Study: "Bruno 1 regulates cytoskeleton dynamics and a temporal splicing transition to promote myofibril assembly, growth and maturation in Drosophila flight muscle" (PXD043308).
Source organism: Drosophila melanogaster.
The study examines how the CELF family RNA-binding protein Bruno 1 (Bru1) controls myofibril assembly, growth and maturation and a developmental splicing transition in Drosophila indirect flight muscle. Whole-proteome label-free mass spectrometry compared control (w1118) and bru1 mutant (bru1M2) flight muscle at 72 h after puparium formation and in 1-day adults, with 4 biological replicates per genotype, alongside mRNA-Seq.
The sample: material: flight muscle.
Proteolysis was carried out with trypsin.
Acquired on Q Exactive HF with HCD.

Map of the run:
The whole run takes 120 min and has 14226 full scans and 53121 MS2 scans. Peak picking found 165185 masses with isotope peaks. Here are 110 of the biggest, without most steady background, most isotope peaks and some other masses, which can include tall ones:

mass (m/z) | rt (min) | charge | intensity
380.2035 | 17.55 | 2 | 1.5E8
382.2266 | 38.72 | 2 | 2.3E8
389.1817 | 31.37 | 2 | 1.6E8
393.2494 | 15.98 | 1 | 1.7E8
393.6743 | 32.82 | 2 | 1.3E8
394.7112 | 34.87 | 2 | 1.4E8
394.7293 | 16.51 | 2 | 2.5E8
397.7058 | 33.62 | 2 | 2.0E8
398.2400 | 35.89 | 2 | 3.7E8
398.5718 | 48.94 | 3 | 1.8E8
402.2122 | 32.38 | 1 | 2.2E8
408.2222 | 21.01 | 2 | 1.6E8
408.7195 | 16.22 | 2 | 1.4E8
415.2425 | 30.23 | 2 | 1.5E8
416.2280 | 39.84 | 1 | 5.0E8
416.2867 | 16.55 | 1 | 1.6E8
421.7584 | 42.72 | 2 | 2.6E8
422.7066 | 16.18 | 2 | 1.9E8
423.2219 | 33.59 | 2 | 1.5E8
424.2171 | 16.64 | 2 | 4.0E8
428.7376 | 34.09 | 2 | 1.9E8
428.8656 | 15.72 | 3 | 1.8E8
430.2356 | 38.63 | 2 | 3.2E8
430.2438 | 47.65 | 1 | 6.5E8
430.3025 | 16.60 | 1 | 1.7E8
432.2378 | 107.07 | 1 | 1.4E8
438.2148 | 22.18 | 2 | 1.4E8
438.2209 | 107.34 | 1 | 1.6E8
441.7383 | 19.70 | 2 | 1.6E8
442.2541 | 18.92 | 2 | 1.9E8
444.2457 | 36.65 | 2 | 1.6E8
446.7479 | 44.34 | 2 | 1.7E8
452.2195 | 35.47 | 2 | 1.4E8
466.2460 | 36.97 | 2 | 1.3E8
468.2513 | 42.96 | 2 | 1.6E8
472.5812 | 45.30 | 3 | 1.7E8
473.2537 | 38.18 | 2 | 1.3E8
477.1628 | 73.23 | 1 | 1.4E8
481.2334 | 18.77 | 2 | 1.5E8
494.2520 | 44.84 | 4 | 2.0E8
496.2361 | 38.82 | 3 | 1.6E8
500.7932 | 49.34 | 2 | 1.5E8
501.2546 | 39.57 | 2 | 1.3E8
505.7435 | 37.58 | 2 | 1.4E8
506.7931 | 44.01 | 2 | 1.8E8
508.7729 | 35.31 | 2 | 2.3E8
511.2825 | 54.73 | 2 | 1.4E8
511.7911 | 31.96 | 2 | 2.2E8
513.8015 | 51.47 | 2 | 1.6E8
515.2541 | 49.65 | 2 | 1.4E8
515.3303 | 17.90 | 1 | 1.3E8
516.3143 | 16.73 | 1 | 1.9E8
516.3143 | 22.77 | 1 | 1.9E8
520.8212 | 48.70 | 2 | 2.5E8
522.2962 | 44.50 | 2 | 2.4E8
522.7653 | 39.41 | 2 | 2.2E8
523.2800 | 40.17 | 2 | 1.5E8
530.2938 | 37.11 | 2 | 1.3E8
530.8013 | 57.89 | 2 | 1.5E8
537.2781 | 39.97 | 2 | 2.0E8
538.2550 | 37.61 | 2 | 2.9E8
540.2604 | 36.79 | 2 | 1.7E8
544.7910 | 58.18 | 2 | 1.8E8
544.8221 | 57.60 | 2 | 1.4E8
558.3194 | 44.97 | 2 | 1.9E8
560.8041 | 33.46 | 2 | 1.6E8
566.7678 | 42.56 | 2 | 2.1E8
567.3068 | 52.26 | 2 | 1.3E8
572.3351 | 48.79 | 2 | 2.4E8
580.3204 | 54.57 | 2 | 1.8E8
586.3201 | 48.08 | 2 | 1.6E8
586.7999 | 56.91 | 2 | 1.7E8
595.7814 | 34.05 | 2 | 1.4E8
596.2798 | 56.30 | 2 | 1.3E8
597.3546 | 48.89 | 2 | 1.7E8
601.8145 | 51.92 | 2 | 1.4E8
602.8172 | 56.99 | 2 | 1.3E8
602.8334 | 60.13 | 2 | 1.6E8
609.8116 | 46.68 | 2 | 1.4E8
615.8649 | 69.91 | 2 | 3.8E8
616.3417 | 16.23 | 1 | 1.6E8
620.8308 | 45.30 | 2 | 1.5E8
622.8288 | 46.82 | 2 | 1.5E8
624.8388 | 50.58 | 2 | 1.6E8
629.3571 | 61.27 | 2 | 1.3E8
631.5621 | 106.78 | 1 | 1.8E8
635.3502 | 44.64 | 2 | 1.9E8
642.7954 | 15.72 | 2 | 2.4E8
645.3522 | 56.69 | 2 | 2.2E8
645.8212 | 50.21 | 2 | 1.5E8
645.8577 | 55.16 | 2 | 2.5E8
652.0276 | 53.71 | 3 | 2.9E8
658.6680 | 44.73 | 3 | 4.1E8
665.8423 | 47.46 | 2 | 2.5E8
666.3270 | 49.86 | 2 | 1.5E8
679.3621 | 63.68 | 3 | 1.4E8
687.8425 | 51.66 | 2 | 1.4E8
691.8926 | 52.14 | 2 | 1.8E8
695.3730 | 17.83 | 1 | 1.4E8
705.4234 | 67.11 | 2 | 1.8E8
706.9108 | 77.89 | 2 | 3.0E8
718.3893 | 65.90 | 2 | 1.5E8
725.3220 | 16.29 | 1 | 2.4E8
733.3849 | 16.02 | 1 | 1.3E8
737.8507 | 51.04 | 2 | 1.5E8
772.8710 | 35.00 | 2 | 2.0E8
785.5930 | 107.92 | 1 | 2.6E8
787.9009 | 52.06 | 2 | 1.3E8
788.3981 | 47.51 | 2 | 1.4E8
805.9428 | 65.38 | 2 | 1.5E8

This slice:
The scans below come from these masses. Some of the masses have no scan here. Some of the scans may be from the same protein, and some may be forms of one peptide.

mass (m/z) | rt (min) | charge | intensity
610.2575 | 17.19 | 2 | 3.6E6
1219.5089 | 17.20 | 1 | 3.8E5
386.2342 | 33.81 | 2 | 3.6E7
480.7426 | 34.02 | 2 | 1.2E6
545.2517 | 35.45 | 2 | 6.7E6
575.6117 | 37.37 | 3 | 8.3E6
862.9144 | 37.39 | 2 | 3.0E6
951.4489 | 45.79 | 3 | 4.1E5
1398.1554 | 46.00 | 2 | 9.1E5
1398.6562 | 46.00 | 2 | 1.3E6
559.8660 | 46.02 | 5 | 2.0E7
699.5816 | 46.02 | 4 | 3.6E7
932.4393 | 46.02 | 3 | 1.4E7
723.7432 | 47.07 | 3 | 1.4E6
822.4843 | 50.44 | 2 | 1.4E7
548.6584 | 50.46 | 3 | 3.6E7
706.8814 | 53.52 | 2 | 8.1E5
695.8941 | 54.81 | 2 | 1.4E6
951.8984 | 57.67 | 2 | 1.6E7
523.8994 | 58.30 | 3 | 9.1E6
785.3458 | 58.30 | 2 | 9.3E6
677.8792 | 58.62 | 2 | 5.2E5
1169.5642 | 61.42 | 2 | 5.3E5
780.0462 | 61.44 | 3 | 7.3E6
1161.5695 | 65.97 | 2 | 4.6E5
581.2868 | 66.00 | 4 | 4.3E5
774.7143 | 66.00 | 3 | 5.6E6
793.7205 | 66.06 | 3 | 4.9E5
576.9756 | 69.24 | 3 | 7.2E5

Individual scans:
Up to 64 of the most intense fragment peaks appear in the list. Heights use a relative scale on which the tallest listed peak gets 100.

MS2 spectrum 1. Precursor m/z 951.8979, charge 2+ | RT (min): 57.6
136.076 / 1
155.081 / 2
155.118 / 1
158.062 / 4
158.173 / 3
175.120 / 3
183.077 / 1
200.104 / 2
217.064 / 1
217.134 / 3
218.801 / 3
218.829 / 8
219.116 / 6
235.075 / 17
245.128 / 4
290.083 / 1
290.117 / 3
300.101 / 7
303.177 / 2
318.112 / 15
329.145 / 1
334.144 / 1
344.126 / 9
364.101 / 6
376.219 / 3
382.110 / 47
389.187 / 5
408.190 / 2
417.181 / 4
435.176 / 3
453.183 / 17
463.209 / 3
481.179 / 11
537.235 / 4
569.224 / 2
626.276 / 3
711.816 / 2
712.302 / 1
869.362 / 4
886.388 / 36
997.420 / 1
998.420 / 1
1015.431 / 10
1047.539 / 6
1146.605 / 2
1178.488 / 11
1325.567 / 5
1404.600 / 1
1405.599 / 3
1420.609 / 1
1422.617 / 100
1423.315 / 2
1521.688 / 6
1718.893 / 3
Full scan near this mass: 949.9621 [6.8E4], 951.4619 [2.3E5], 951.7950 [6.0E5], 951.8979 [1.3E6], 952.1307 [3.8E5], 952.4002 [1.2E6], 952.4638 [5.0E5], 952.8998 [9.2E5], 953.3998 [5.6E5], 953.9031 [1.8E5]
Top hit: M(+15.99)SM(+15.99)VPFYEPYYC(+57.02)QR
Probability: 99%
Could also be: none found
From: Heat shock protein 23 (Hsp23, P02516)
Matched peaks: y10 at 1422.617; b3 at 382.110; y6 at 886.388; a4 at 453.183; b2 at 235.075; b3-CH4SO at 318.112; b4 at 481.179; y8 at 1178.488; y7 at 1015.431; y11 at 1521.688; b3-H2O at 364.101; y9 at 1325.567; y6-NH3 at 869.362; int(PF) at 245.128; b4-CH4SO at 417.181; int(PFYE) at 537.235; int(PF-CO) at 217.134; y4 at 626.276; y3 at 463.209; y10-NH3 at 1405.599; y1 at 175.120; y2 at 303.177; y10++ at 711.816; int(PFY) at 408.190; int(SM(+15.99)V) at 334.144; b2-H2O at 217.064; Y immonium at 136.076; y7-H2O iso1 at 998.420; y7-H2O at 997.420; y10-H2O at 1404.600
Probable second peptide in the scan: QAEQELADAHEQLNEVSAQNASISAAK/3 at m/z 951.46, with b2 at 200.104; b3 at 329.145; y4 at 376.219; y11 at 1047.539; y12 at 1146.605

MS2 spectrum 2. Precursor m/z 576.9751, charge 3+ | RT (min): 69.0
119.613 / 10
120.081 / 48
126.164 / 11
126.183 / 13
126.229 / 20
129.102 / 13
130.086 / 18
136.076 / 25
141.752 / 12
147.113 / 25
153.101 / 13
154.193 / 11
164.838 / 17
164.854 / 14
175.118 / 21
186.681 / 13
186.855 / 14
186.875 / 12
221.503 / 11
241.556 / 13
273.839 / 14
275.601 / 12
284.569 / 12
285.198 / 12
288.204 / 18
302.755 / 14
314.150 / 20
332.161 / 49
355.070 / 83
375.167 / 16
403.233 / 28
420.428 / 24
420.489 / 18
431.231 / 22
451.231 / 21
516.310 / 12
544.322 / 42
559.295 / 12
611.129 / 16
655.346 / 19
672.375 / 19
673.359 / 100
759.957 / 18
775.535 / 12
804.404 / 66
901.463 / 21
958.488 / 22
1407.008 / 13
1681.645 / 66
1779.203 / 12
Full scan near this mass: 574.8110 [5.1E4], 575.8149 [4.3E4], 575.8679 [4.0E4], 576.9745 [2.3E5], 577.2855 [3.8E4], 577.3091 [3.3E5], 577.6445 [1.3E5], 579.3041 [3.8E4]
Top hit: NPYLALVGPMEQQLR
Probability: 99%
Could also be: none found
From: Heat shock protein 23 (Hsp23, P02516)
Matched peaks: y5 at 673.359; y6 at 804.404; y4 at 544.322; Y immonium at 136.076; y8 at 958.488; y1 at 175.118; y7++ at 451.231; y7 at 901.463; b6-NH3 at 655.346; b6 at 672.375; y2 at 288.204; b3 at 375.167; b5 at 559.295

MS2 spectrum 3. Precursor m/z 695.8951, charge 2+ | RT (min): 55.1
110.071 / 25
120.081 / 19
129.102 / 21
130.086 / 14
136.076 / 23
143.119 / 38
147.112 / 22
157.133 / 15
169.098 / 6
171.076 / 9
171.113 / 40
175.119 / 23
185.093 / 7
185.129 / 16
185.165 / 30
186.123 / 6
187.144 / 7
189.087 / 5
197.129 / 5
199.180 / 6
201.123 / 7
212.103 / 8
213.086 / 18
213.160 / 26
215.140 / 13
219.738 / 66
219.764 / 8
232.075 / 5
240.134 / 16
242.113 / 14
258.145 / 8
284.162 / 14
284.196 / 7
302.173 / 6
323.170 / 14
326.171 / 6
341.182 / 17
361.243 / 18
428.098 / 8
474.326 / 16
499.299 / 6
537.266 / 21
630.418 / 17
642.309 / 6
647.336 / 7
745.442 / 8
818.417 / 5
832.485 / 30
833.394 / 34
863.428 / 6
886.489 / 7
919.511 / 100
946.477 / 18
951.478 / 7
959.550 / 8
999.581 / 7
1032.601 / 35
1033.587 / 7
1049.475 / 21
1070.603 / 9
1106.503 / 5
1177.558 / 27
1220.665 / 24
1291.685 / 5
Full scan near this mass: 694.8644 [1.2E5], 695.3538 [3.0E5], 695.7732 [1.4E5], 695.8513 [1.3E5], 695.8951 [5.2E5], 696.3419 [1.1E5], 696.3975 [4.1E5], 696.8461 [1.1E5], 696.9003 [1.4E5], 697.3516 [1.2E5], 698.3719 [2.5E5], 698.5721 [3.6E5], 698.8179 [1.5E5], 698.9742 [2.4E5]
Top hit: VASTLSSDGVLTIK
Probability: 99%
Could also be: none found
From: Heat shock protein 23 (Hsp23, P02516)
Matched peaks: y9 at 919.511; b2 at 171.113; a2 at 143.119; y10 at 1032.601; y8 at 832.485; y12 at 1220.665; y1 at 147.112; y1-H2O at 129.102; y3 at 361.243; b4-H2O at 341.182; y6 at 630.418; y4 at 474.326; b3-H2O at 240.134; y1-NH3 at 130.086; int(STL-H2O) at 284.162; y7 at 745.442; b3 at 258.145; int(STL) at 302.173; y13 at 1291.685

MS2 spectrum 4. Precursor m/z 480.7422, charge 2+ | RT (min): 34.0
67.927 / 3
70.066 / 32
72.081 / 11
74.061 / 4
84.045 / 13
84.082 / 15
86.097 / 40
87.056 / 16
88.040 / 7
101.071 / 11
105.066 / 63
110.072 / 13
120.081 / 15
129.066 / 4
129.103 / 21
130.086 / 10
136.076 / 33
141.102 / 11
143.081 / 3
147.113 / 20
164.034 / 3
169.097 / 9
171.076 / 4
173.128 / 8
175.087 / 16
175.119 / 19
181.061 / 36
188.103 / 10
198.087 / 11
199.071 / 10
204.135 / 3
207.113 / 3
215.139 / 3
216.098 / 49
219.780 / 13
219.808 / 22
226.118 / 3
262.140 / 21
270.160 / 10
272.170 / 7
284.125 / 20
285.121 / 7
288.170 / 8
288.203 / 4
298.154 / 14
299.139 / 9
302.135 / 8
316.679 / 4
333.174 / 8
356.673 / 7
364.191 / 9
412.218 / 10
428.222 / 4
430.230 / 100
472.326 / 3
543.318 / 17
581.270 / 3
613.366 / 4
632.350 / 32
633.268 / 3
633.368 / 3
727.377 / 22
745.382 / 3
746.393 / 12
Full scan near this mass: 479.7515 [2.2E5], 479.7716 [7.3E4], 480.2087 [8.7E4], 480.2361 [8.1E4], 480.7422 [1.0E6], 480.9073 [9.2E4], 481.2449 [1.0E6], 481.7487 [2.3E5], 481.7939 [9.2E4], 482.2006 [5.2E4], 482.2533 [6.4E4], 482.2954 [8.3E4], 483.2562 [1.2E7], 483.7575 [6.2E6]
Top hit: unknown

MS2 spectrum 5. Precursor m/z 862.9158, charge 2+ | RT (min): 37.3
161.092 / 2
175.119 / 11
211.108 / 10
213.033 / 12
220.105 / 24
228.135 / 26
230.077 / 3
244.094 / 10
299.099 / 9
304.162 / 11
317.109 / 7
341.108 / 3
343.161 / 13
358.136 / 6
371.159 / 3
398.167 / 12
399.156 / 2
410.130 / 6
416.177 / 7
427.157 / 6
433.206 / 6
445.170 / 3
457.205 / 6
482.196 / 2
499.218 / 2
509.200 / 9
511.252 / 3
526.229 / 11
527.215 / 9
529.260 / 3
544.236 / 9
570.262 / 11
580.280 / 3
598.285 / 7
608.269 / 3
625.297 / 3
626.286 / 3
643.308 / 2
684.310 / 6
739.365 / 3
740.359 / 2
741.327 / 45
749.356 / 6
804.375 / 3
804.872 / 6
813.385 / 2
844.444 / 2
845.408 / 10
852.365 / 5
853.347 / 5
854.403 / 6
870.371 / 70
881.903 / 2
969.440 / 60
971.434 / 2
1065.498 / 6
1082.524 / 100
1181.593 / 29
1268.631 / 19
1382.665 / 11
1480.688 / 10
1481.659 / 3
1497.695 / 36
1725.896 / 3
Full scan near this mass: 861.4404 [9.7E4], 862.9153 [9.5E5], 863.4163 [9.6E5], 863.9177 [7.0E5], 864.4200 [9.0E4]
Top hit: VQDNSVLVEGNHEER
Probability: 99%
Could also be: none found
From: Heat shock protein 23 (Hsp23, P02516)
Matched peaks: y9 at 1082.524; y7 at 870.371; y8 at 969.440; y6 at 741.327; y13 at 1497.695; y10 at 1181.593; b2 at 228.135; y11 at 1268.631; b3 at 343.161; y2 at 304.162; y1 at 175.119; y12 at 1382.665; y4 at 570.262; b5-H2O at 526.229; b2-NH3 at 211.108; int(QD) at 244.094; b5 at 544.236; b5-NH3 at 527.215; int(DNS-H2O) at 299.099; y3-NH3 at 416.177; int(DNS) at 317.109; y14-NH3++ at 804.872; y13++ at 749.356; precursor-NH3++ at 854.403; y3 at 433.206; b4 at 457.205; y5 at 684.310; int(QDN) at 358.136; y9-NH3 at 1065.498; y7-H2O at 852.365; y7-NH3 at 853.347; b6-NH3 at 626.286; b7-NH3 at 739.365; y14-H2O++ at 804.375; b6-H2O at 625.297; int(QDNS) at 445.170; int(DN) at 230.077; b6 at 643.308; y14++ at 813.385

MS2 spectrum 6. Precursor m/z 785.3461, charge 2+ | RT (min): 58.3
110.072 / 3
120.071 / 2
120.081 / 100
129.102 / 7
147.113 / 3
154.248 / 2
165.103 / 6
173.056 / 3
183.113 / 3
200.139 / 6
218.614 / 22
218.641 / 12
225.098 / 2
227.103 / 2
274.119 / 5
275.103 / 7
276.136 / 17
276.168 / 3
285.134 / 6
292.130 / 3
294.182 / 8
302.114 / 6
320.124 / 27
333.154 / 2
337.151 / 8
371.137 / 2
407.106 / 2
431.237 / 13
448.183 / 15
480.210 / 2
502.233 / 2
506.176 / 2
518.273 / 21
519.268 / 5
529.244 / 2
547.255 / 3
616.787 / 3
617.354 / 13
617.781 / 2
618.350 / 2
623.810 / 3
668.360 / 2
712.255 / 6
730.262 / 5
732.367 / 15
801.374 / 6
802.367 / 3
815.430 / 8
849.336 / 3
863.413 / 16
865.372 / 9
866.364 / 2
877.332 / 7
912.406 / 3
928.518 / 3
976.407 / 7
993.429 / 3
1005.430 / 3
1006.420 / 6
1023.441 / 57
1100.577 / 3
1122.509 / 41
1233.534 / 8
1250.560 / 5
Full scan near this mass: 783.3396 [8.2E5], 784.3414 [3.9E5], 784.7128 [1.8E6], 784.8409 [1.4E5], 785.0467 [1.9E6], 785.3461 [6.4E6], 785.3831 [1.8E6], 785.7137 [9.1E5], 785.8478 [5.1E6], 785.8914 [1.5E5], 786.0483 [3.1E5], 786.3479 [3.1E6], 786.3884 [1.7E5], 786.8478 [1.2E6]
Top hit: DGFQVC(+57.02)MDVSHFK
Probability: 99%
Could also be: none found
From: Heat shock protein 23 (Hsp23, P02516)
Matched peaks: F immonium at 120.081; y8 at 1023.441; y9 at 1122.509; b3 at 320.124; y4 at 518.273; int(FQ) at 276.136; y7 at 863.413; b4 at 448.183; y6 at 732.367; y3 at 431.237; y2 at 294.182; y10-NH3 at 1233.534; y1-H2O at 129.102; b3-H2O at 302.114; int(HF) at 285.134; y8-NH3 at 1006.420; y10 at 1250.560; H immonium at 110.072; b5 at 547.255; y8-H2O at 1005.430; y1 at 147.113; a3 at 292.130; y10-H2O++ at 616.787; b2 at 173.056; int(VC(+57.02)MD) at 506.176; int(SH) at 225.098; int(GFQ) at 333.154; b5-H2O at 529.244; int(C(+57.02)MD) at 407.106

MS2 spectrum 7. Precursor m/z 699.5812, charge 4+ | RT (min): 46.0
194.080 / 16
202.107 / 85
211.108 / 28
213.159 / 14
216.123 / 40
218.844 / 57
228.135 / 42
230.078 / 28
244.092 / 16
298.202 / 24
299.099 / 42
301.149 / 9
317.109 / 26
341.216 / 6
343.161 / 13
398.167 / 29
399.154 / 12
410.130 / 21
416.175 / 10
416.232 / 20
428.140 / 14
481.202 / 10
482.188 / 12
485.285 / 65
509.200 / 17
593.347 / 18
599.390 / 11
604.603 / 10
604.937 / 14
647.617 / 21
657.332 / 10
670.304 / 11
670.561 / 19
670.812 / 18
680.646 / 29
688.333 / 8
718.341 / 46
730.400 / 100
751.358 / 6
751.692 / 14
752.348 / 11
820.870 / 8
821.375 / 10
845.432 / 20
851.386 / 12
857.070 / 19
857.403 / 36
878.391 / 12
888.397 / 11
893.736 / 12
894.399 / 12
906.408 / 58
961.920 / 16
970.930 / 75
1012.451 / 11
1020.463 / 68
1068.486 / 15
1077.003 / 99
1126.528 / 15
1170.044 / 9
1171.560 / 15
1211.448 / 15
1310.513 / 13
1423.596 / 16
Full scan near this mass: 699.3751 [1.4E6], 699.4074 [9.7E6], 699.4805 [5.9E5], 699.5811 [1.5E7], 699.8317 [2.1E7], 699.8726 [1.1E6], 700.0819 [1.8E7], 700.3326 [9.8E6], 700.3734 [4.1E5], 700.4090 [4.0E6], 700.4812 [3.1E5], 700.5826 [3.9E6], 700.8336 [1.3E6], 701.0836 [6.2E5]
Top hit: VQDNSVLVEGNHEEREDDHGFITR
Probability: 99%
Could also be: none found
From: Heat shock protein 23 (Hsp23, P02516)
Matched peaks: y6 at 730.400; y18++ at 1077.003; y16++ at 970.930; y17++ at 1020.463; y15++ at 906.408; y18+++ at 718.341; b2 at 228.135; int(DNS-H2O) at 299.099; y17+++ at 680.646; int(DN) at 230.078; b2-NH3 at 211.108; int(DNS) at 317.109; y16+++ at 647.617; y7 at 845.432; y5 at 593.347; y16-H2O++ at 961.920; int(QD) at 244.092; y19++ at 1126.528; y18-NH3++ at 1068.486; int(VL) at 213.159; y15+++ iso1 at 604.937; y19+++ iso1 at 751.692; b3 at 343.161; y12++ at 752.348; y15+++ at 604.603; int(DNSV) at 416.175; y13++ iso1 at 821.375; y20++ at 1170.044; int(NSV) at 301.149; y13++ at 820.870; y19+++ at 751.358

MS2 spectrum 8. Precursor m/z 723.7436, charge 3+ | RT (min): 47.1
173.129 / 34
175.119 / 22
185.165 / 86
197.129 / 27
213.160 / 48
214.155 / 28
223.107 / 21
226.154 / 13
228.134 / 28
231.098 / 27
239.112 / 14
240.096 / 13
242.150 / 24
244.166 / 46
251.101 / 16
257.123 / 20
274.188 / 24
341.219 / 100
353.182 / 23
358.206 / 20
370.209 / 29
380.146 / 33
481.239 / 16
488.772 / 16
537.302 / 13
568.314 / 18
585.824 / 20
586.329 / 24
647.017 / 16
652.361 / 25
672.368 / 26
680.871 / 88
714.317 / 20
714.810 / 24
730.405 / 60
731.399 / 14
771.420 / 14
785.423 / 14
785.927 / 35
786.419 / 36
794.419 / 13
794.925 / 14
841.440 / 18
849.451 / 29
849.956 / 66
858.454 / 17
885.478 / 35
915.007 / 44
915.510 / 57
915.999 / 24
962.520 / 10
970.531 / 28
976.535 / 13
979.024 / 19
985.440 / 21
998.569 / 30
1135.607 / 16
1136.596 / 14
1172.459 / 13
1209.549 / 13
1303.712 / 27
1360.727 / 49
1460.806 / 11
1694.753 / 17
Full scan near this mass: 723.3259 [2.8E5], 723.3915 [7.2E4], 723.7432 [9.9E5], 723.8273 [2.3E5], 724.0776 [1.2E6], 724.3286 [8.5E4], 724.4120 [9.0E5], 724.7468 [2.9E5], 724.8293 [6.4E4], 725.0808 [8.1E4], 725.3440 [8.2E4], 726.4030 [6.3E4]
Top hit: IVQIQQVGPAHLNVK(+57.02)ENPK
Probability: 65%
Could also be: IVQIQQVGPAHLNVKE(+57.02)NPK (confidence 10%); none of these (confidence 25%)
Same sequence; the site is what is uncertain.
From: Heat shock protein 23 (Hsp23, P02516), if the peptide is right
Matched peaks (best match): b3 at 341.219; y12++ at 680.871; a2 at 185.165; y15-NH3++ at 849.956; y13++ at 730.405; y16++ iso1 at 915.510; y12 at 1360.727; b2 at 213.160; y2 at 244.166; y16++ at 915.007; y14-NH3++ at 785.927; y7 at 885.478; y8 at 998.569; y15-H2O++ at 849.451; int(QIQ) at 370.209; int(VQ) at 228.134; int(QI-CO) at 214.155; y17-NH3++ at 970.531; y11 at 1303.712; y5 at 672.368; y11++ at 652.361; int(QI) at 242.150; b11++ at 586.329; int(QQ) at 257.123; y3 at 358.206; y17++ at 979.024; y9++ at 568.314; y15++ at 858.454; y9 at 1135.607; y14-H2O++ at 785.423; y2-H2O at 226.154

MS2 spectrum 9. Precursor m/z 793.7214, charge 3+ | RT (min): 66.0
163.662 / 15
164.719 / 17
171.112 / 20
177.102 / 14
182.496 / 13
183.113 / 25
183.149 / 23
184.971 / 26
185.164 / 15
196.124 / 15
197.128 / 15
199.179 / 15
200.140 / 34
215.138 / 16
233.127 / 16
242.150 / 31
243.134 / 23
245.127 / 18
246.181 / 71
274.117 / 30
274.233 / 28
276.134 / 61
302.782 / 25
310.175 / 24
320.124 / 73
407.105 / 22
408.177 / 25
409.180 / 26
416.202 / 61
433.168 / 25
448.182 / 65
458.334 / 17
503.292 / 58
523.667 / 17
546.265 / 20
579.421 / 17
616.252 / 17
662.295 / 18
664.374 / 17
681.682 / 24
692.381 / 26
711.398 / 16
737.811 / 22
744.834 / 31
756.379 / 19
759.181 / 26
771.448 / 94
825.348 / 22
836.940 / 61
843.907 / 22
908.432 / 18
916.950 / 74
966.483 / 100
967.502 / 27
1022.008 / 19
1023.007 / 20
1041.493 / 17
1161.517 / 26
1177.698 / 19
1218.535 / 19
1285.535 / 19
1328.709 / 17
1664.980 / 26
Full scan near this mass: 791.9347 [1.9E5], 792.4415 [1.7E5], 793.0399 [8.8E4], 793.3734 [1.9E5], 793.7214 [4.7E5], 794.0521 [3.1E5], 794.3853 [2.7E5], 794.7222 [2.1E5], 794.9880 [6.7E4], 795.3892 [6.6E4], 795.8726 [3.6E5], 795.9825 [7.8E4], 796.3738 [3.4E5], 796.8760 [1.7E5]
Top hit: DGFQVC(+57.02)MDVSHFK(+57.02)PSELVVK
Probability: 30%
Could also be: DGFQVC(+57.02)MDVSH(+57.02)FKPSELVVK (confidence 10%); none of these (confidence 60%)
Same sequence; the site is what is uncertain.
From: Heat shock protein 23 (Hsp23, P02516), if the peptide is right
Matched peaks (best match): y16++ at 966.483; y15++ at 916.950; b3 at 320.124; y2 at 246.181; b4 at 448.182; y14++ at 836.940; int(C(+57.02)MD) at 407.105; y17-NH3++ at 1022.008; y15-NH3++ at 908.432; y4 at 458.334; y11++ at 664.374

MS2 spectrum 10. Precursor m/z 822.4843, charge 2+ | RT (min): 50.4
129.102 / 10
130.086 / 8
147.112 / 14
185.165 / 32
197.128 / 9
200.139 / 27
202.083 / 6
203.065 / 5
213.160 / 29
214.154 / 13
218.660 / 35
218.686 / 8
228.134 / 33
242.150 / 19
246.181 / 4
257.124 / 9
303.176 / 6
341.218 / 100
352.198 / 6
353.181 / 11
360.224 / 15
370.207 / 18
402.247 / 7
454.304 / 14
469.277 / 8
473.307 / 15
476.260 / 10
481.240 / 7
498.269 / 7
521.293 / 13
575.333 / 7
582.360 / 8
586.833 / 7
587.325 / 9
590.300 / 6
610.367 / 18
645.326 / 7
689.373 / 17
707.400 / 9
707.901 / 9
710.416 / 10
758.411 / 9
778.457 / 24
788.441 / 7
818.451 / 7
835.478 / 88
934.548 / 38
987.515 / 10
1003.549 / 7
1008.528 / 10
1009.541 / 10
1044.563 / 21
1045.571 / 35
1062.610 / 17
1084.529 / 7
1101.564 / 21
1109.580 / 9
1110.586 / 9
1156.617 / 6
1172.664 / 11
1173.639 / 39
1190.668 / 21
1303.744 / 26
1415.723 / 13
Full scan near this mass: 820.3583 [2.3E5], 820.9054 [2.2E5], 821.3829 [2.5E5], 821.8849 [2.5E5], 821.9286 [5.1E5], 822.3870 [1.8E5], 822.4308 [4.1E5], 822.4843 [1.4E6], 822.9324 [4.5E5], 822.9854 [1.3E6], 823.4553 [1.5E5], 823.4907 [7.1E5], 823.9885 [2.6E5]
Top hit: IVQIQQVGPAHLNVK
Probability: 99%
Could also be: none found
From: Heat shock protein 23 (Hsp23, P02516)
Matched peaks: b3 at 341.218; y8 at 835.478; y11-NH3 at 1173.639; y9 at 934.548; y10-NH3 at 1045.571; a2 at 185.165; b2 at 213.160; y12 at 1303.744; y7 at 778.457; y11 at 1190.668; int(QI) at 242.150; int(QIQ) at 370.207; y5 at 610.367; y10 at 1062.610; y3 at 360.224; y4 at 473.307; y1 at 147.112; b4 at 454.304; int(QI-CO) at 214.154; b6 at 710.416; y1-H2O at 129.102; y11-NH3++ at 587.325; int(QQ) at 257.124; b5 at 582.360; int(VQIQ) at 469.277; y1-NH3 at 130.086; y8-NH3 at 818.451; int(QIQQ) at 498.269; y2 at 246.181
Probable second peptide in the scan: NISNINTQLQDVQR/2 at m/z 821.93, with b2 at 228.134; y2 at 303.176; y3 at 402.247; y5 at 645.326; y6 at 758.411; y8 at 987.515; y9 at 1101.564; y12 at 1415.723

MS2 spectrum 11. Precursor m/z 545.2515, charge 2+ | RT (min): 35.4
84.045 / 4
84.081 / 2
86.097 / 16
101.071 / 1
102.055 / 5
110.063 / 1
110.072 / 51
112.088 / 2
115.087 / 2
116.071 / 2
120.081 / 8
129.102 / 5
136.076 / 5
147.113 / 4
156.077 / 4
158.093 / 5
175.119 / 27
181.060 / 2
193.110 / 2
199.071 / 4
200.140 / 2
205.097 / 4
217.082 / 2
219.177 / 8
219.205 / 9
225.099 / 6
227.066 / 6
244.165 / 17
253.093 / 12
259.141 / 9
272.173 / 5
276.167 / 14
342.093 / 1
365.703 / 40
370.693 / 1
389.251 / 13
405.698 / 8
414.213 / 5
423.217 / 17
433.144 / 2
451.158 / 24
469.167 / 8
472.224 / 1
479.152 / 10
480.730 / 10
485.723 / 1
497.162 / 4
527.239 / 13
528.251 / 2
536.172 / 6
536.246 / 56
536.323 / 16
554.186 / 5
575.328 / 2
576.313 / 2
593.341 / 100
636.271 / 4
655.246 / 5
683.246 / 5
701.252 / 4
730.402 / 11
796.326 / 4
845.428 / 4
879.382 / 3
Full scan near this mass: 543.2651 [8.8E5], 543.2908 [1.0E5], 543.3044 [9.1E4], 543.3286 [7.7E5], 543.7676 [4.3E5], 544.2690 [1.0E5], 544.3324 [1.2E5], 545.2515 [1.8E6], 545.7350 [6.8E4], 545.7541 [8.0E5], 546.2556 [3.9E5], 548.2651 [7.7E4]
Relative to scan 7, this peptide measures about 1705.81 Da lighter. The peaks in common include that scan's y5, y6 and y7.
Top hit: EDDHGFITR
Probability: 99%
Could also be: none found
From: Heat shock protein 23 (Hsp23, P02516)
Matched peaks: y5 at 593.341; precursor-H2O++ at 536.246; H immonium at 110.072; y6++ at 365.703; y1 at 175.119; y7++ at 423.217; y4 at 536.323; L/I immonium at 86.097; y2 at 276.167; y3 at 389.251; int(DH) at 253.093; y6 at 730.402; b4-H2O at 479.152; y8++ at 480.730; y2-NH3 at 259.141; a4 at 469.167; F immonium at 120.081; int(DH-CO) at 225.099; b2-H2O at 227.066; b5-H2O at 536.172; a1 at 102.055; b5 at 554.186; b6-H2O at 683.246; y1-NH3 at 158.093; y7-H2O++ at 414.213; y7 at 845.428; int(GF) at 205.097; b4 at 497.162; E-H2O immonium at 84.045; b7-H2O at 796.326; b6 at 701.252; y5-H2O at 575.328; y5-NH3 at 576.313; a2 at 217.082; R-NH3 immonium at 112.088; b3-H2O at 342.093

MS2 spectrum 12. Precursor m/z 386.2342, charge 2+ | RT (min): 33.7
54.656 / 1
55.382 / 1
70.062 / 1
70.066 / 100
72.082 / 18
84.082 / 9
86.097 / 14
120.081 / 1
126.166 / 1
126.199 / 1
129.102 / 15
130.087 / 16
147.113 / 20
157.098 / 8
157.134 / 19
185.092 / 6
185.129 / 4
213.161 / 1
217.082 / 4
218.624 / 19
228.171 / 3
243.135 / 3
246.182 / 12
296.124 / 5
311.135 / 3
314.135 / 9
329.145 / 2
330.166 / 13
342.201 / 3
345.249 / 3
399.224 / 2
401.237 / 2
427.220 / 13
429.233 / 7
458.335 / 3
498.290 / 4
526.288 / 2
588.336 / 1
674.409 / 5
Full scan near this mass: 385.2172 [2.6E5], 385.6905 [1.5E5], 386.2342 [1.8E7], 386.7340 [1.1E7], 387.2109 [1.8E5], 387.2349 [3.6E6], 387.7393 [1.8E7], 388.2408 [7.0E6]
Top hit: PSELVVK
Probability: 99%
Could also be: none found
From: Heat shock protein 23 (Hsp23, P02516)
Matched peaks: P immonium at 70.066; y1 at 147.113; V immonium at 72.082; y1-NH3 at 130.087; y1-H2O at 129.102; L/I immonium at 86.097; int(SEL) at 330.166; b4 at 427.220; y2 at 246.182; b3 at 314.135; K-NH3 immonium at 84.082; a2 at 157.098; int(SELV) at 429.233; b2 at 185.092; b3-H2O at 296.124; y6 at 674.409; int(SE) at 217.082; a5 at 498.290; y3 at 345.249; y4 at 458.335; int(EL) at 243.135; y2-H2O at 228.171; int(ELV) at 342.201; b5 at 526.288; a4 at 399.224; int(LV) at 213.161

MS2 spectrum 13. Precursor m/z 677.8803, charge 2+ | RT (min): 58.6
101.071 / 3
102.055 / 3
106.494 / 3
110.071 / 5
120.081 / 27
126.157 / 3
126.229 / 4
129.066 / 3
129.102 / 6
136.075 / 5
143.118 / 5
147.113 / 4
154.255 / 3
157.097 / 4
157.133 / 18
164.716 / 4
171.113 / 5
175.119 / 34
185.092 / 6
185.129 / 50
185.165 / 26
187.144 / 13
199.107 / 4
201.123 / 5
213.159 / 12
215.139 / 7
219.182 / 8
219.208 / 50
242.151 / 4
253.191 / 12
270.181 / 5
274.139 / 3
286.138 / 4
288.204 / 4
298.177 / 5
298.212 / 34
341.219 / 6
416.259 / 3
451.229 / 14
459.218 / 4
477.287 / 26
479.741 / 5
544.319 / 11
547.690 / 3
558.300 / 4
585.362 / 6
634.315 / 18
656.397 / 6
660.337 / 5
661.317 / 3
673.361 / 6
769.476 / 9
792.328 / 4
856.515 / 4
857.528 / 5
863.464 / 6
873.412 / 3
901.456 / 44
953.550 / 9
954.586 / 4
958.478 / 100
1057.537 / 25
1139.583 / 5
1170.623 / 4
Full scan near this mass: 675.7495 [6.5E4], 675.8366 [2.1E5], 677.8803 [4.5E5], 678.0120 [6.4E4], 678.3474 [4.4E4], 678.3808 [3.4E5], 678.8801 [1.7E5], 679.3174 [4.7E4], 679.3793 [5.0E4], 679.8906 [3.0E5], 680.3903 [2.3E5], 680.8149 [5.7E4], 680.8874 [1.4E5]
Compared with scan 2, this peptide measures about 374.16 Da lighter. Shared peaks include that scan's y1, y2, y4, y5, y7, y7++ and y8. Shifted by that mass: that scan's b6 to 298.212 (b3 here).
Top hit: LALVGPMEQQLR
Probability: 99%
Could also be: none found
From: Heat shock protein 23 (Hsp23, P02516)
Matched peaks: y8 at 958.478; b2 at 185.129; y7 at 901.456; b3 at 298.212; y1 at 175.119; int(LV-CO) at 185.165; y9 at 1057.537; a2 at 157.133; y7++ at 451.229; int(LV) at 213.159; y4 at 544.319; int(VG-CO) at 129.102; y5 at 673.361; int(ALVG) at 341.219; int(LVG) at 270.181; y8++ at 479.741; int(QL) at 242.151; int(VG) at 157.097; y10 at 1170.623; y2 at 288.204; Q immonium at 101.071; E immonium at 102.055; y3 at 416.259

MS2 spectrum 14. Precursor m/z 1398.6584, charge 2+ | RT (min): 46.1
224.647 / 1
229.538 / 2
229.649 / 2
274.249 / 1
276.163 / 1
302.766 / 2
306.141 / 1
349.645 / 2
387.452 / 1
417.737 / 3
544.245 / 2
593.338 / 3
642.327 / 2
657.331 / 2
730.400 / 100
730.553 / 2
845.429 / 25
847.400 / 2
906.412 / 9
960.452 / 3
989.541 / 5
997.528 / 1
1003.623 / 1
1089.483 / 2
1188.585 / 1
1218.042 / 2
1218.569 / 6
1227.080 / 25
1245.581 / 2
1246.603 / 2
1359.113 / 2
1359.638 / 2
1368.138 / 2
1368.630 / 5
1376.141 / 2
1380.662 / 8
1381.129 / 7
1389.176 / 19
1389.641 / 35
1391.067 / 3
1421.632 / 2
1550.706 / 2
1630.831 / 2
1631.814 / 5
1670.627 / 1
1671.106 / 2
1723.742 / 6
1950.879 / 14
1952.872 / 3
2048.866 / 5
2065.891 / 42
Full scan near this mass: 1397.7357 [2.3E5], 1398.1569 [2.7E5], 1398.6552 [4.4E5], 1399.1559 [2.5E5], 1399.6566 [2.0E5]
Top hit: VQDNSVLVEGNHEEREDDHGFITR selected as M+1
Probability: 90%
Could also be: none found
From: Heat shock protein 23 (Hsp23, P02516)
Matched peaks: y6 at 730.400; b18 at 2065.891; precursor-NH3++ at 1389.641; y7 at 845.429; y21++ at 1227.080; b17 at 1950.879; y15++ at 906.412; y21-NH3++ at 1218.569; b18-NH3 at 2048.866; y5 at 593.338; y8 at 960.452; b14 at 1550.706; y10 at 1245.581; b5 at 544.245; y9 at 1089.483; y2 at 276.163

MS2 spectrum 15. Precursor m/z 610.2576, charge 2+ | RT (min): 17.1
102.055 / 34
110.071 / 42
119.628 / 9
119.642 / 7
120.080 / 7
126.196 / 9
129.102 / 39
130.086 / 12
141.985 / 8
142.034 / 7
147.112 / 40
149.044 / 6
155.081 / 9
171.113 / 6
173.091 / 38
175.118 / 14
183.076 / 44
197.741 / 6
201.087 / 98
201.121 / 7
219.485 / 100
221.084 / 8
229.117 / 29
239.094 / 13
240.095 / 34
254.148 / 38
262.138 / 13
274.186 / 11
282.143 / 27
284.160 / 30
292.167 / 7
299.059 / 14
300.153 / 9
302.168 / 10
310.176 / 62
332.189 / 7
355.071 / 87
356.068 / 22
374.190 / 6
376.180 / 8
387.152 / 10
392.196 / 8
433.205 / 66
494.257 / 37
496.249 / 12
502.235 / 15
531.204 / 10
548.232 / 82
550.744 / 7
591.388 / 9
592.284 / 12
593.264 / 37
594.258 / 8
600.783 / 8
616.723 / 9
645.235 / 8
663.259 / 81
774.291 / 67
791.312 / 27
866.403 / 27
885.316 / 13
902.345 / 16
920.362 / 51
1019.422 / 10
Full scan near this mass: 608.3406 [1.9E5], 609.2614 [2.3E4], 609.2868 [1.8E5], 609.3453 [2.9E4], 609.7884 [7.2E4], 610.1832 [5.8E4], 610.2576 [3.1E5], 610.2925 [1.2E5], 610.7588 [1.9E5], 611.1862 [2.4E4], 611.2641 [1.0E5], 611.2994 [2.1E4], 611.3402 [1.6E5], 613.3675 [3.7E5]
Top hit: EAVEQDN(+0.98)GNDK
Probability: 98%
Could also be: none found
From: Heat shock protein 23 (Hsp23, P02516)
Matched peaks: b2 at 201.087; y5 at 548.232; y6 at 663.259; y7-NH3 at 774.291; y4 at 433.205; y8 at 920.362; b2-H2O at 183.076; y1 at 147.112; y1-H2O at 129.102; a2 at 173.091; a1 at 102.055; int(VE) at 229.117; b3-H2O at 282.143; y7 at 791.312; y8-H2O at 902.345; y2 at 262.138; y1-NH3 at 130.086; y9 at 1019.422; y7-H2O++ at 387.152; y5-NH3 at 531.204; b3 at 300.153; y3 at 376.180; y6-H2O at 645.235; int(VE-CO) at 201.121; int(AV) at 171.113

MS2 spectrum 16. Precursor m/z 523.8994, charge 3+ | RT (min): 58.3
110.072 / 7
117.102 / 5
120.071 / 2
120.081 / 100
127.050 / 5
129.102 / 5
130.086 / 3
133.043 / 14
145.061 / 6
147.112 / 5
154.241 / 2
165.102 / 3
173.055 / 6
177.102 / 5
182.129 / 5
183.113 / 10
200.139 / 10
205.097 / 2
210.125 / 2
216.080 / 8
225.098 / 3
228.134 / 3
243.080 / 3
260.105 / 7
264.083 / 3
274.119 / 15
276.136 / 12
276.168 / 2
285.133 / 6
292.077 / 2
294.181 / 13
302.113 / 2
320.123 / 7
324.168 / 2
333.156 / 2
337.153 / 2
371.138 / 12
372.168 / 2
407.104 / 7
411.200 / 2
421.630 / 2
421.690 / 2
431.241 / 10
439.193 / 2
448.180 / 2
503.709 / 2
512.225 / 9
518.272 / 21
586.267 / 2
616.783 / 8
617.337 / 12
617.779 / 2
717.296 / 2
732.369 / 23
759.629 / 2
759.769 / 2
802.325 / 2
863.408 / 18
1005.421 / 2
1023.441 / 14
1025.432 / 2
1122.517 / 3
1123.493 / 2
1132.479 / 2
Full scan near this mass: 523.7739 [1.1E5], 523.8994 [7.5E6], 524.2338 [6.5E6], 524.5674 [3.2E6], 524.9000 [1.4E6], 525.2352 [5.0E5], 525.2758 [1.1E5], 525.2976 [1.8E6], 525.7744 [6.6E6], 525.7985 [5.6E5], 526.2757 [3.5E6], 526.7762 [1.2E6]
The same neutral mass as scan 6, in a different charge state and at about the same time. Shared peaks include scan 6's y1, y2, y3, y4, y6, y7, y8 and y9.
Top hit: DGFQVC(+57.02)MDVSHFK
Probability: 99%
Could also be: none found
From: Heat shock protein 23 (Hsp23, P02516)
Matched peaks: F immonium at 120.081; y6 at 732.369; y4 at 518.272; y7 at 863.408; y8 at 1023.441; C(cam) immonium at 133.043; y2 at 294.181; y5 at 617.337; int(FQ) at 276.136; int(QV-CO) at 200.139; y3 at 431.241; y8++ at 512.225; y10-H2O++ at 616.783; b3 at 320.123; int(VC(+57.02)) at 260.105; H immonium at 110.072; int(C(+57.02)MD) at 407.104; b2 at 173.055; int(HF) at 285.133; a2 at 145.061; y1 at 147.112; y1-H2O at 129.102; int(GF-CO) at 177.102; int(C(+57.02)M-CO) at 264.083; int(SH) at 225.098; int(QV) at 228.134; y1-NH3 at 130.086; y9 at 1122.517; int(GFQ) at 333.156; y8-NH3++ at 503.709; b3-H2O at 302.113; b4 at 448.180; int(DVSH) at 439.193; y2-H2O at 276.168; int(SHF) at 372.168; int(VSH) at 324.168; int(C(+57.02)M) at 292.077; y8-H2O at 1005.421; int(GF) at 205.097

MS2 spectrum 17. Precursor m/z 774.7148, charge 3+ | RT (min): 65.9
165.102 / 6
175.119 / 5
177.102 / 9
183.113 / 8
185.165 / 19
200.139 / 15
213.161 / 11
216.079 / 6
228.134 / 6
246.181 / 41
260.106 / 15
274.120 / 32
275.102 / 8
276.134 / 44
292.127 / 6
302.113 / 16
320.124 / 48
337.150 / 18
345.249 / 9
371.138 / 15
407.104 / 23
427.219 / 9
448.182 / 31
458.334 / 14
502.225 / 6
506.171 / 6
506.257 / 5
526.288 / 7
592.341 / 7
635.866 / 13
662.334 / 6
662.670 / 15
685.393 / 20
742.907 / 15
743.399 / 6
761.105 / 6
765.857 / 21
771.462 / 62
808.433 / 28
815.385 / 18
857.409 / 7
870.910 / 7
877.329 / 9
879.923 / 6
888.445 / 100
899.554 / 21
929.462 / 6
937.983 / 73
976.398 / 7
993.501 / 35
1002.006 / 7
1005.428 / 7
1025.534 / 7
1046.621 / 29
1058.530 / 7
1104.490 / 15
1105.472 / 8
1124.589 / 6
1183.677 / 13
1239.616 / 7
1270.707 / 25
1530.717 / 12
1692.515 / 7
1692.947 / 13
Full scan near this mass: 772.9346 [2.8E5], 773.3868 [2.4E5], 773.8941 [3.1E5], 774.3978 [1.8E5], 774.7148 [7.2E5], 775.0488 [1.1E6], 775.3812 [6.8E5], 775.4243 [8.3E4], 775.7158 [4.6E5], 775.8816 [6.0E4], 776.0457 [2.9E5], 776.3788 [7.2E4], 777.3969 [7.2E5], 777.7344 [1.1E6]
Against scan 6, the neutral mass is about 752.44 Da heavier. The peaks in common include that scan's b3 and b4. Moved by the same mass: scan 6's y1 to 899.554 (y8 here), y2 to 1046.621 (y9 here), y3 to 1183.677 (y10 here), y4 to 1270.707 (y11 here).
Top hit: DGFQVC(+57.02)MDVSHFKPSELVVK
Probability: 99%
Could also be: none found
From: Heat shock protein 23 (Hsp23, P02516)
Matched peaks: y15++ at 888.445; y16++ at 937.983; y7 at 771.462; b3 at 320.124; int(FQ) at 276.134; y2 at 246.181; y17-NH3++ at 993.501; b4 at 448.182; y9 at 1046.621; y14++ at 808.433; y11 at 1270.707; int(C(+57.02)MD) at 407.104; y8 at 899.554; y12++ at 685.393; int(LV-CO) at 185.165; b3-H2O at 302.113; y13++ at 742.907; int(QV-CO) at 200.139; int(VC(+57.02)) at 260.106; y4 at 458.334; y10 at 1183.677; y11++ at 635.866; int(LV) at 213.161; y3 at 345.249; int(PSEL) at 427.219; int(PSELV) at 526.288; y10++ at 592.341; y17++ at 1002.006; y16-NH3++ at 929.462; int(QV) at 228.134; a3 at 292.127; y15-NH3++ at 879.923; int(VC(+57.02)MD) at 506.171

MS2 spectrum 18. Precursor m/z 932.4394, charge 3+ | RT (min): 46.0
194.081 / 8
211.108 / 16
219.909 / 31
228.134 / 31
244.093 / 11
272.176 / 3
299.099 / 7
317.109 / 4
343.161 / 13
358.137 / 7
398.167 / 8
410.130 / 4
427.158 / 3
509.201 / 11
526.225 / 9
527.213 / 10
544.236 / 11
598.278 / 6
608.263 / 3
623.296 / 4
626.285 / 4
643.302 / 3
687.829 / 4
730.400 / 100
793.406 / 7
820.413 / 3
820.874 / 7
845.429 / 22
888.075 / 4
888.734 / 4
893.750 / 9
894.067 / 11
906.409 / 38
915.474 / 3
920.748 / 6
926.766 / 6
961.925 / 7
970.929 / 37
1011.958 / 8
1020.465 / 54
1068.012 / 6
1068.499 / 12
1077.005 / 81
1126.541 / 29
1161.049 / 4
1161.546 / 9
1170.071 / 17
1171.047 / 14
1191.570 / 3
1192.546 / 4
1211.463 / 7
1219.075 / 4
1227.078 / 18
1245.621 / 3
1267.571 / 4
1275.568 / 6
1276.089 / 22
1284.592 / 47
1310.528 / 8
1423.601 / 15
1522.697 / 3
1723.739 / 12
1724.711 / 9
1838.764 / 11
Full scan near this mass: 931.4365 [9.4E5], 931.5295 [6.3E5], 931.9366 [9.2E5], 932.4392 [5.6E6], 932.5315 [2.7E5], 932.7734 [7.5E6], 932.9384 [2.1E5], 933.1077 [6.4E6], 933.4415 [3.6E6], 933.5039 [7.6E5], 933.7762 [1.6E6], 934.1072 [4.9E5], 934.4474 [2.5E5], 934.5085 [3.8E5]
Same neutral mass as scan 7, in a different charge state and at about the same time. The peaks in common include scan 7's y6, y7, y13++, y15++, y16++, y17++, y18++ and y19++.
Top hit: VQDNSVLVEGNHEEREDDHGFITR
Probability: 99%
Could also be: none found
From: Heat shock protein 23 (Hsp23, P02516)
Matched peaks: y6 at 730.400; y18++ at 1077.005; y17++ at 1020.465; y22++ at 1284.592; y15++ at 906.409; y16++ at 970.929; b2 at 228.134; y19++ at 1126.541; y7 at 845.429; y22-NH3++ at 1276.089; y21++ at 1227.078; b2-NH3 at 211.108; b3 at 343.161; y18-NH3++ at 1068.499; b5 at 544.236; int(QD) at 244.093; b5-NH3 at 527.213; b5-H2O at 526.225; y20-NH3++ at 1161.546; y17-NH3++ at 1011.958; y13++ at 820.874; int(DNS-H2O) at 299.099; int(QDN) at 358.137; y16-H2O++ at 961.925; precursor-NH3+++ at 926.766; b6-NH3 at 626.285; y20-H2O++ at 1161.049; y11++ at 687.829; int(DNS) at 317.109; b6 at 643.302

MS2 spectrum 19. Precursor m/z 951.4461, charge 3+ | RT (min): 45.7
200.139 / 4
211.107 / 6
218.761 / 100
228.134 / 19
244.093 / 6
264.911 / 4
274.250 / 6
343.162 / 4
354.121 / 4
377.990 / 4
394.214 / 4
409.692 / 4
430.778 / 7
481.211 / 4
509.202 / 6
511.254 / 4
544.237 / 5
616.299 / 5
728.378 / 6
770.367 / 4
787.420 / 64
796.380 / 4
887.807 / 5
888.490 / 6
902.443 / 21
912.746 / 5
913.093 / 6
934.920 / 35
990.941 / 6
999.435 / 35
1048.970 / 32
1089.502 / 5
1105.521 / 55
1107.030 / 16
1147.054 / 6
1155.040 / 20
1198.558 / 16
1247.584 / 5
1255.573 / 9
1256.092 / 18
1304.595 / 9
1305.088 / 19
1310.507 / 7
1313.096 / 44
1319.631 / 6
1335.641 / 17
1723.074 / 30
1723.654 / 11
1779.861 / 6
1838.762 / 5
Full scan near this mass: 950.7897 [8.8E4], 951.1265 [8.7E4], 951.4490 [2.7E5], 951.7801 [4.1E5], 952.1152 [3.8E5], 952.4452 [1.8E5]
Top hit: VQDNSVLVEGNHEEREDDH(+57.02)GFITR
Probability: 35%
Could also be: none of these (confidence 65%)
From: Heat shock protein 23 (Hsp23, P02516), if the peptide is right
Matched peaks: y6 at 787.420; y18++ at 1105.521; y22++ at 1313.096; y15++ at 934.920; y16++ at 999.435; y17++ at 1048.970; y7 at 902.443; y19++ at 1155.040; b2 at 228.134; y22-NH3++ iso1 at 1305.088; y20++ at 1198.558; y21++ at 1255.573; y22-NH3++ at 1304.595; y16-NH3++ at 990.941; int(QD) at 244.093; b2-NH3 at 211.107; b5 at 544.237; b3 at 343.162; a2 at 200.139; y6++ at 394.214

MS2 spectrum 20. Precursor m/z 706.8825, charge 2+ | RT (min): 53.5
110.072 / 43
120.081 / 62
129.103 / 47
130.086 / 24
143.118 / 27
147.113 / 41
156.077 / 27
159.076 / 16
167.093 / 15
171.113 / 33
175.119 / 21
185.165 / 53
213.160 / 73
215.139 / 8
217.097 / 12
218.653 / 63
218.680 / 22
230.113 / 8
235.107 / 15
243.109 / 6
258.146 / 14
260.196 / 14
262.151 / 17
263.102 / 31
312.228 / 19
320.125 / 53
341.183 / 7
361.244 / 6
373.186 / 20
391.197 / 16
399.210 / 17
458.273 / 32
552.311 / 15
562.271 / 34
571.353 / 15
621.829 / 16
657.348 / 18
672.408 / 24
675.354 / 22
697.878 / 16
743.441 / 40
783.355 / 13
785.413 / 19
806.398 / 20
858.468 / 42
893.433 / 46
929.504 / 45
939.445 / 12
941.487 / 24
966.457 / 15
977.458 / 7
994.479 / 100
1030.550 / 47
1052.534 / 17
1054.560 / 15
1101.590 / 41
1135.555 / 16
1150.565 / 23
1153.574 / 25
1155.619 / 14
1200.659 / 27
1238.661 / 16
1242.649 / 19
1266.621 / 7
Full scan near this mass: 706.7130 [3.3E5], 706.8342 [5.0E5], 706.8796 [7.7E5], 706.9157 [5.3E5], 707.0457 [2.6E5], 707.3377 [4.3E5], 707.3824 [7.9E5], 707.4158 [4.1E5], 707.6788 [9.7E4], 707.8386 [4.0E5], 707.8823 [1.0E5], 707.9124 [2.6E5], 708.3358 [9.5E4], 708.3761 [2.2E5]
Against scan 3, this peptide measures about 21.97 Da heavier. Recurring here: scan 3's b2, b3, y1 and y3. Moved by the same mass: scan 3's y9 to 941.487, y10 to 1054.560, y12 to 1242.649.
Top hit: VASTLSSDGVLTIK, carrying a sodium ion in place of a proton (+21.982 Da) at an undetermined site
Probability: 90%
Could also be: none found
From: Heat shock protein 23 (Hsp23, P02516)
Matched peaks: y1-H2O at 129.103; y1 at 147.113; b2 at 171.113; a2 at 143.118; b12 at 1153.574; y1-NH3 at 130.086; y9 at 941.487; y12 at 1242.649; y13++ at 657.348; b11 at 1052.534; y12++ at 621.829; b12-H2O at 1135.555; precursor-H2O++ at 697.878; y10 at 1054.560; y2 at 260.196; b3 at 258.146; y11 at 1155.619; b8 at 783.355; b10 at 939.445; b4-H2O at 341.183; y3 at 361.244

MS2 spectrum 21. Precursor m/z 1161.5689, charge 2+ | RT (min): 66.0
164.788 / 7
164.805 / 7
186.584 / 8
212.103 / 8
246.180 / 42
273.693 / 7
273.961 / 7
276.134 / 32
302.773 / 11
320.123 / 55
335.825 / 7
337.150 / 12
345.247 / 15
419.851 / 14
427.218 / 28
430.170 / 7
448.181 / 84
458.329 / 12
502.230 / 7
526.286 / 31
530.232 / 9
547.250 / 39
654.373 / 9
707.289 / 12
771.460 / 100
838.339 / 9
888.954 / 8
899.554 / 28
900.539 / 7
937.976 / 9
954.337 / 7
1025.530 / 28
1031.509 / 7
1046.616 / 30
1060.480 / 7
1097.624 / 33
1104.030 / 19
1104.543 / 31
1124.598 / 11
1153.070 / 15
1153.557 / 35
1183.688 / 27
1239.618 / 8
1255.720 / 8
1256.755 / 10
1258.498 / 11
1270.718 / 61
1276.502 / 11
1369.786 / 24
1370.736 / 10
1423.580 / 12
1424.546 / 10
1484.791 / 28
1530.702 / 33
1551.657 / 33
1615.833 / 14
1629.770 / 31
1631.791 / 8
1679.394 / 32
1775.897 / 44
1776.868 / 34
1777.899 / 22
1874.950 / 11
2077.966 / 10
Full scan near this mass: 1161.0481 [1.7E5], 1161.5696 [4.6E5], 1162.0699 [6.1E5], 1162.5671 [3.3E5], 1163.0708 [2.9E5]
The same neutral mass as scan 17, in a different charge state and at about the same time. The peaks in common include that scan's y3, y4, y7, y8, y9, y10, y11 and y16++.
Top hit: DGFQVC(+57.02)MDVSHFKPSELVVK
Probability: 99%
Could also be: none found
From: Heat shock protein 23 (Hsp23, P02516)
Matched peaks: y7 at 771.460; b4 at 448.181; y11 at 1270.718; b3 at 320.123; y15 at 1775.897; y2 at 246.180; b5 at 547.250; b13 at 1551.657; int(FQ) at 276.134; int(PSELV) at 526.286; y9 at 1046.616; y8 at 899.554; y13 at 1484.791; int(PSEL) at 427.218; y10 at 1183.688; y12 at 1369.786; precursor-NH3++ at 1153.070; y3 at 345.247; y14 at 1615.833; b6 at 707.289; b12 at 1423.580; y4 at 458.329; b11-H2O at 1258.498; b11 at 1276.502; y16 at 1874.950; b5-NH3 at 530.232; y16++ at 937.976; b7 at 838.339; b4-H2O at 430.170

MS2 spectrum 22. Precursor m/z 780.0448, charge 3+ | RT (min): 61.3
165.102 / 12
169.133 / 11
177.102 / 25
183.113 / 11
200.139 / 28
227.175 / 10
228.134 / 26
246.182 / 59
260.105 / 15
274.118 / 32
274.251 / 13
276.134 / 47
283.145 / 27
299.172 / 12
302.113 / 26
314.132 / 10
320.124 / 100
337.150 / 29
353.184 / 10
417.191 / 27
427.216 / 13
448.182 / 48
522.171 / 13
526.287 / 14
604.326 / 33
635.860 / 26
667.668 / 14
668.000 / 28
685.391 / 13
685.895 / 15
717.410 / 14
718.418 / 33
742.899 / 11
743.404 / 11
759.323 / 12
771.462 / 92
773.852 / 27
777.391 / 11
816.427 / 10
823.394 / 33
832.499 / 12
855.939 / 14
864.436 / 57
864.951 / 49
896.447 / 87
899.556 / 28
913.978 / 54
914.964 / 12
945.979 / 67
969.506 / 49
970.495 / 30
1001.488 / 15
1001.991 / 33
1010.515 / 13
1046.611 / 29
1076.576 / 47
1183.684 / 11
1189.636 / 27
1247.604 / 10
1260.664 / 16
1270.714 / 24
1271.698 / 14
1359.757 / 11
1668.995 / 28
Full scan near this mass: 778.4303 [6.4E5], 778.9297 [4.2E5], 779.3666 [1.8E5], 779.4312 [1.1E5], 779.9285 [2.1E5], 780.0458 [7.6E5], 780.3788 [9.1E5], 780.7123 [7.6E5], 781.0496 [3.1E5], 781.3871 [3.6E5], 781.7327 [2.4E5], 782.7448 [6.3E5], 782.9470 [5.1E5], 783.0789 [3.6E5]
Against scan 21, the neutral mass is about 15.99 Da heavier. Shared peaks include that scan's b3, b4, y2, y7, y8, y10 and y11. Shifted by that mass, divided by the ion's charge: that scan's y16++ to 945.979.
Top hit: DGFQVC(+57.02)M(+15.99)DVSHFKPSELVVK
Probability: 99%
Could also be: none found
From: Heat shock protein 23 (Hsp23, P02516)
Matched peaks: b3 at 320.124; y7 at 771.462; y15++ at 896.447; y16++ at 945.979; y2 at 246.182; y16-CH4SO++ at 913.978; b4 at 448.182; y17-NH3++ iso1 at 1001.991; y8 at 899.556; y11++ at 635.860; b3-H2O at 302.113; y11 at 1270.714; y17-NH3++ at 1001.488; y12++ iso1 at 685.895; int(PSELV) at 526.287; int(PSEL) at 427.216; y12++ at 685.391; int(VC(+57.02)M(+15.99)D) at 522.171; y10 at 1183.684; y14++ at 816.427; int(PSE) at 314.132

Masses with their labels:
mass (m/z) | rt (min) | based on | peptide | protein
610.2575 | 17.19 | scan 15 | EAVEQDN(+0.98)GNDK | Hsp23
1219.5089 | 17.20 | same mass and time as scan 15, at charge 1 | EAVEQDN(+0.98)GNDK | Hsp23
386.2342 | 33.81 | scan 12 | PSELVVK | Hsp23
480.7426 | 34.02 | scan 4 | unknown | -
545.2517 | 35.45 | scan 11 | EDDHGFITR | Hsp23
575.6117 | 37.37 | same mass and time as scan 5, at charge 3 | VQDNSVLVEGNHEER | Hsp23
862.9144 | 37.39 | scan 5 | VQDNSVLVEGNHEER | Hsp23
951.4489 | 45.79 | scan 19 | VQDNSVLVEGNHEEREDDH(+57.02)GFITR (only a guess) | Hsp23, if the peptide is right
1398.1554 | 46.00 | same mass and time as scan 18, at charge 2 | VQDNSVLVEGNHEEREDDHGFITR | Hsp23
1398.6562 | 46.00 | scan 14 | VQDNSVLVEGNHEEREDDHGFITR selected as M+1 | Hsp23
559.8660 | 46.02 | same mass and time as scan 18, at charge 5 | VQDNSVLVEGNHEEREDDHGFITR | Hsp23
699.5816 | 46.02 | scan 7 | VQDNSVLVEGNHEEREDDHGFITR | Hsp23
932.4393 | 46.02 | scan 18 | VQDNSVLVEGNHEEREDDHGFITR | Hsp23
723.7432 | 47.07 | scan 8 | IVQIQQVGPAHLNVK(+57.02)ENPK (uncertain) | Hsp23, if the peptide is right
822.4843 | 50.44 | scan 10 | IVQIQQVGPAHLNVK | Hsp23
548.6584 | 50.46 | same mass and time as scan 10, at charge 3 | IVQIQQVGPAHLNVK | Hsp23
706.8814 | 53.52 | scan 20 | VASTLSSDGVLTIK with a sodium ion in place of a proton (+21.982 Da) (unlocalised) | Hsp23
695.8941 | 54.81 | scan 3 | VASTLSSDGVLTIK | Hsp23
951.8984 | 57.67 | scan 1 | M(+15.99)SM(+15.99)VPFYEPYYC(+57.02)QR | Hsp23
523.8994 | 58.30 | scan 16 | DGFQVC(+57.02)MDVSHFK | Hsp23
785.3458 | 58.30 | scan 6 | DGFQVC(+57.02)MDVSHFK | Hsp23
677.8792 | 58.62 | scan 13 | LALVGPMEQQLR | Hsp23
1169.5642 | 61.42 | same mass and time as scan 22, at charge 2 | DGFQVC(+57.02)M(+15.99)DVSHFKPSELVVK | Hsp23
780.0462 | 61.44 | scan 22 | DGFQVC(+57.02)M(+15.99)DVSHFKPSELVVK | Hsp23
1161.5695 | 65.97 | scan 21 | DGFQVC(+57.02)MDVSHFKPSELVVK | Hsp23
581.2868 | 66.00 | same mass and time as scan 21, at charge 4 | DGFQVC(+57.02)MDVSHFKPSELVVK | Hsp23
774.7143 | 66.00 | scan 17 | DGFQVC(+57.02)MDVSHFKPSELVVK | Hsp23
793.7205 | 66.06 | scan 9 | DGFQVC(+57.02)MDVSHFK(+57.02)PSELVVK (only a guess) | Hsp23, if the peptide is right
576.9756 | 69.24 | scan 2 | NPYLALVGPMEQQLR | Hsp23

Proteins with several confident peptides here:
- Scans 1, 2, 3, 5, 6, 7, 10, 11, 12, 13, 14, 15, 16, 17, 18, 20, 21 and 22: 12 peptides of Heat shock protein 23 (Hsp23, P02516). These scans cover residues 17-30, 33-47, 69-112, 129-142, 157-171 and 176-186 of its 186 residues. Scans 8, 9 and 19 may belong here too.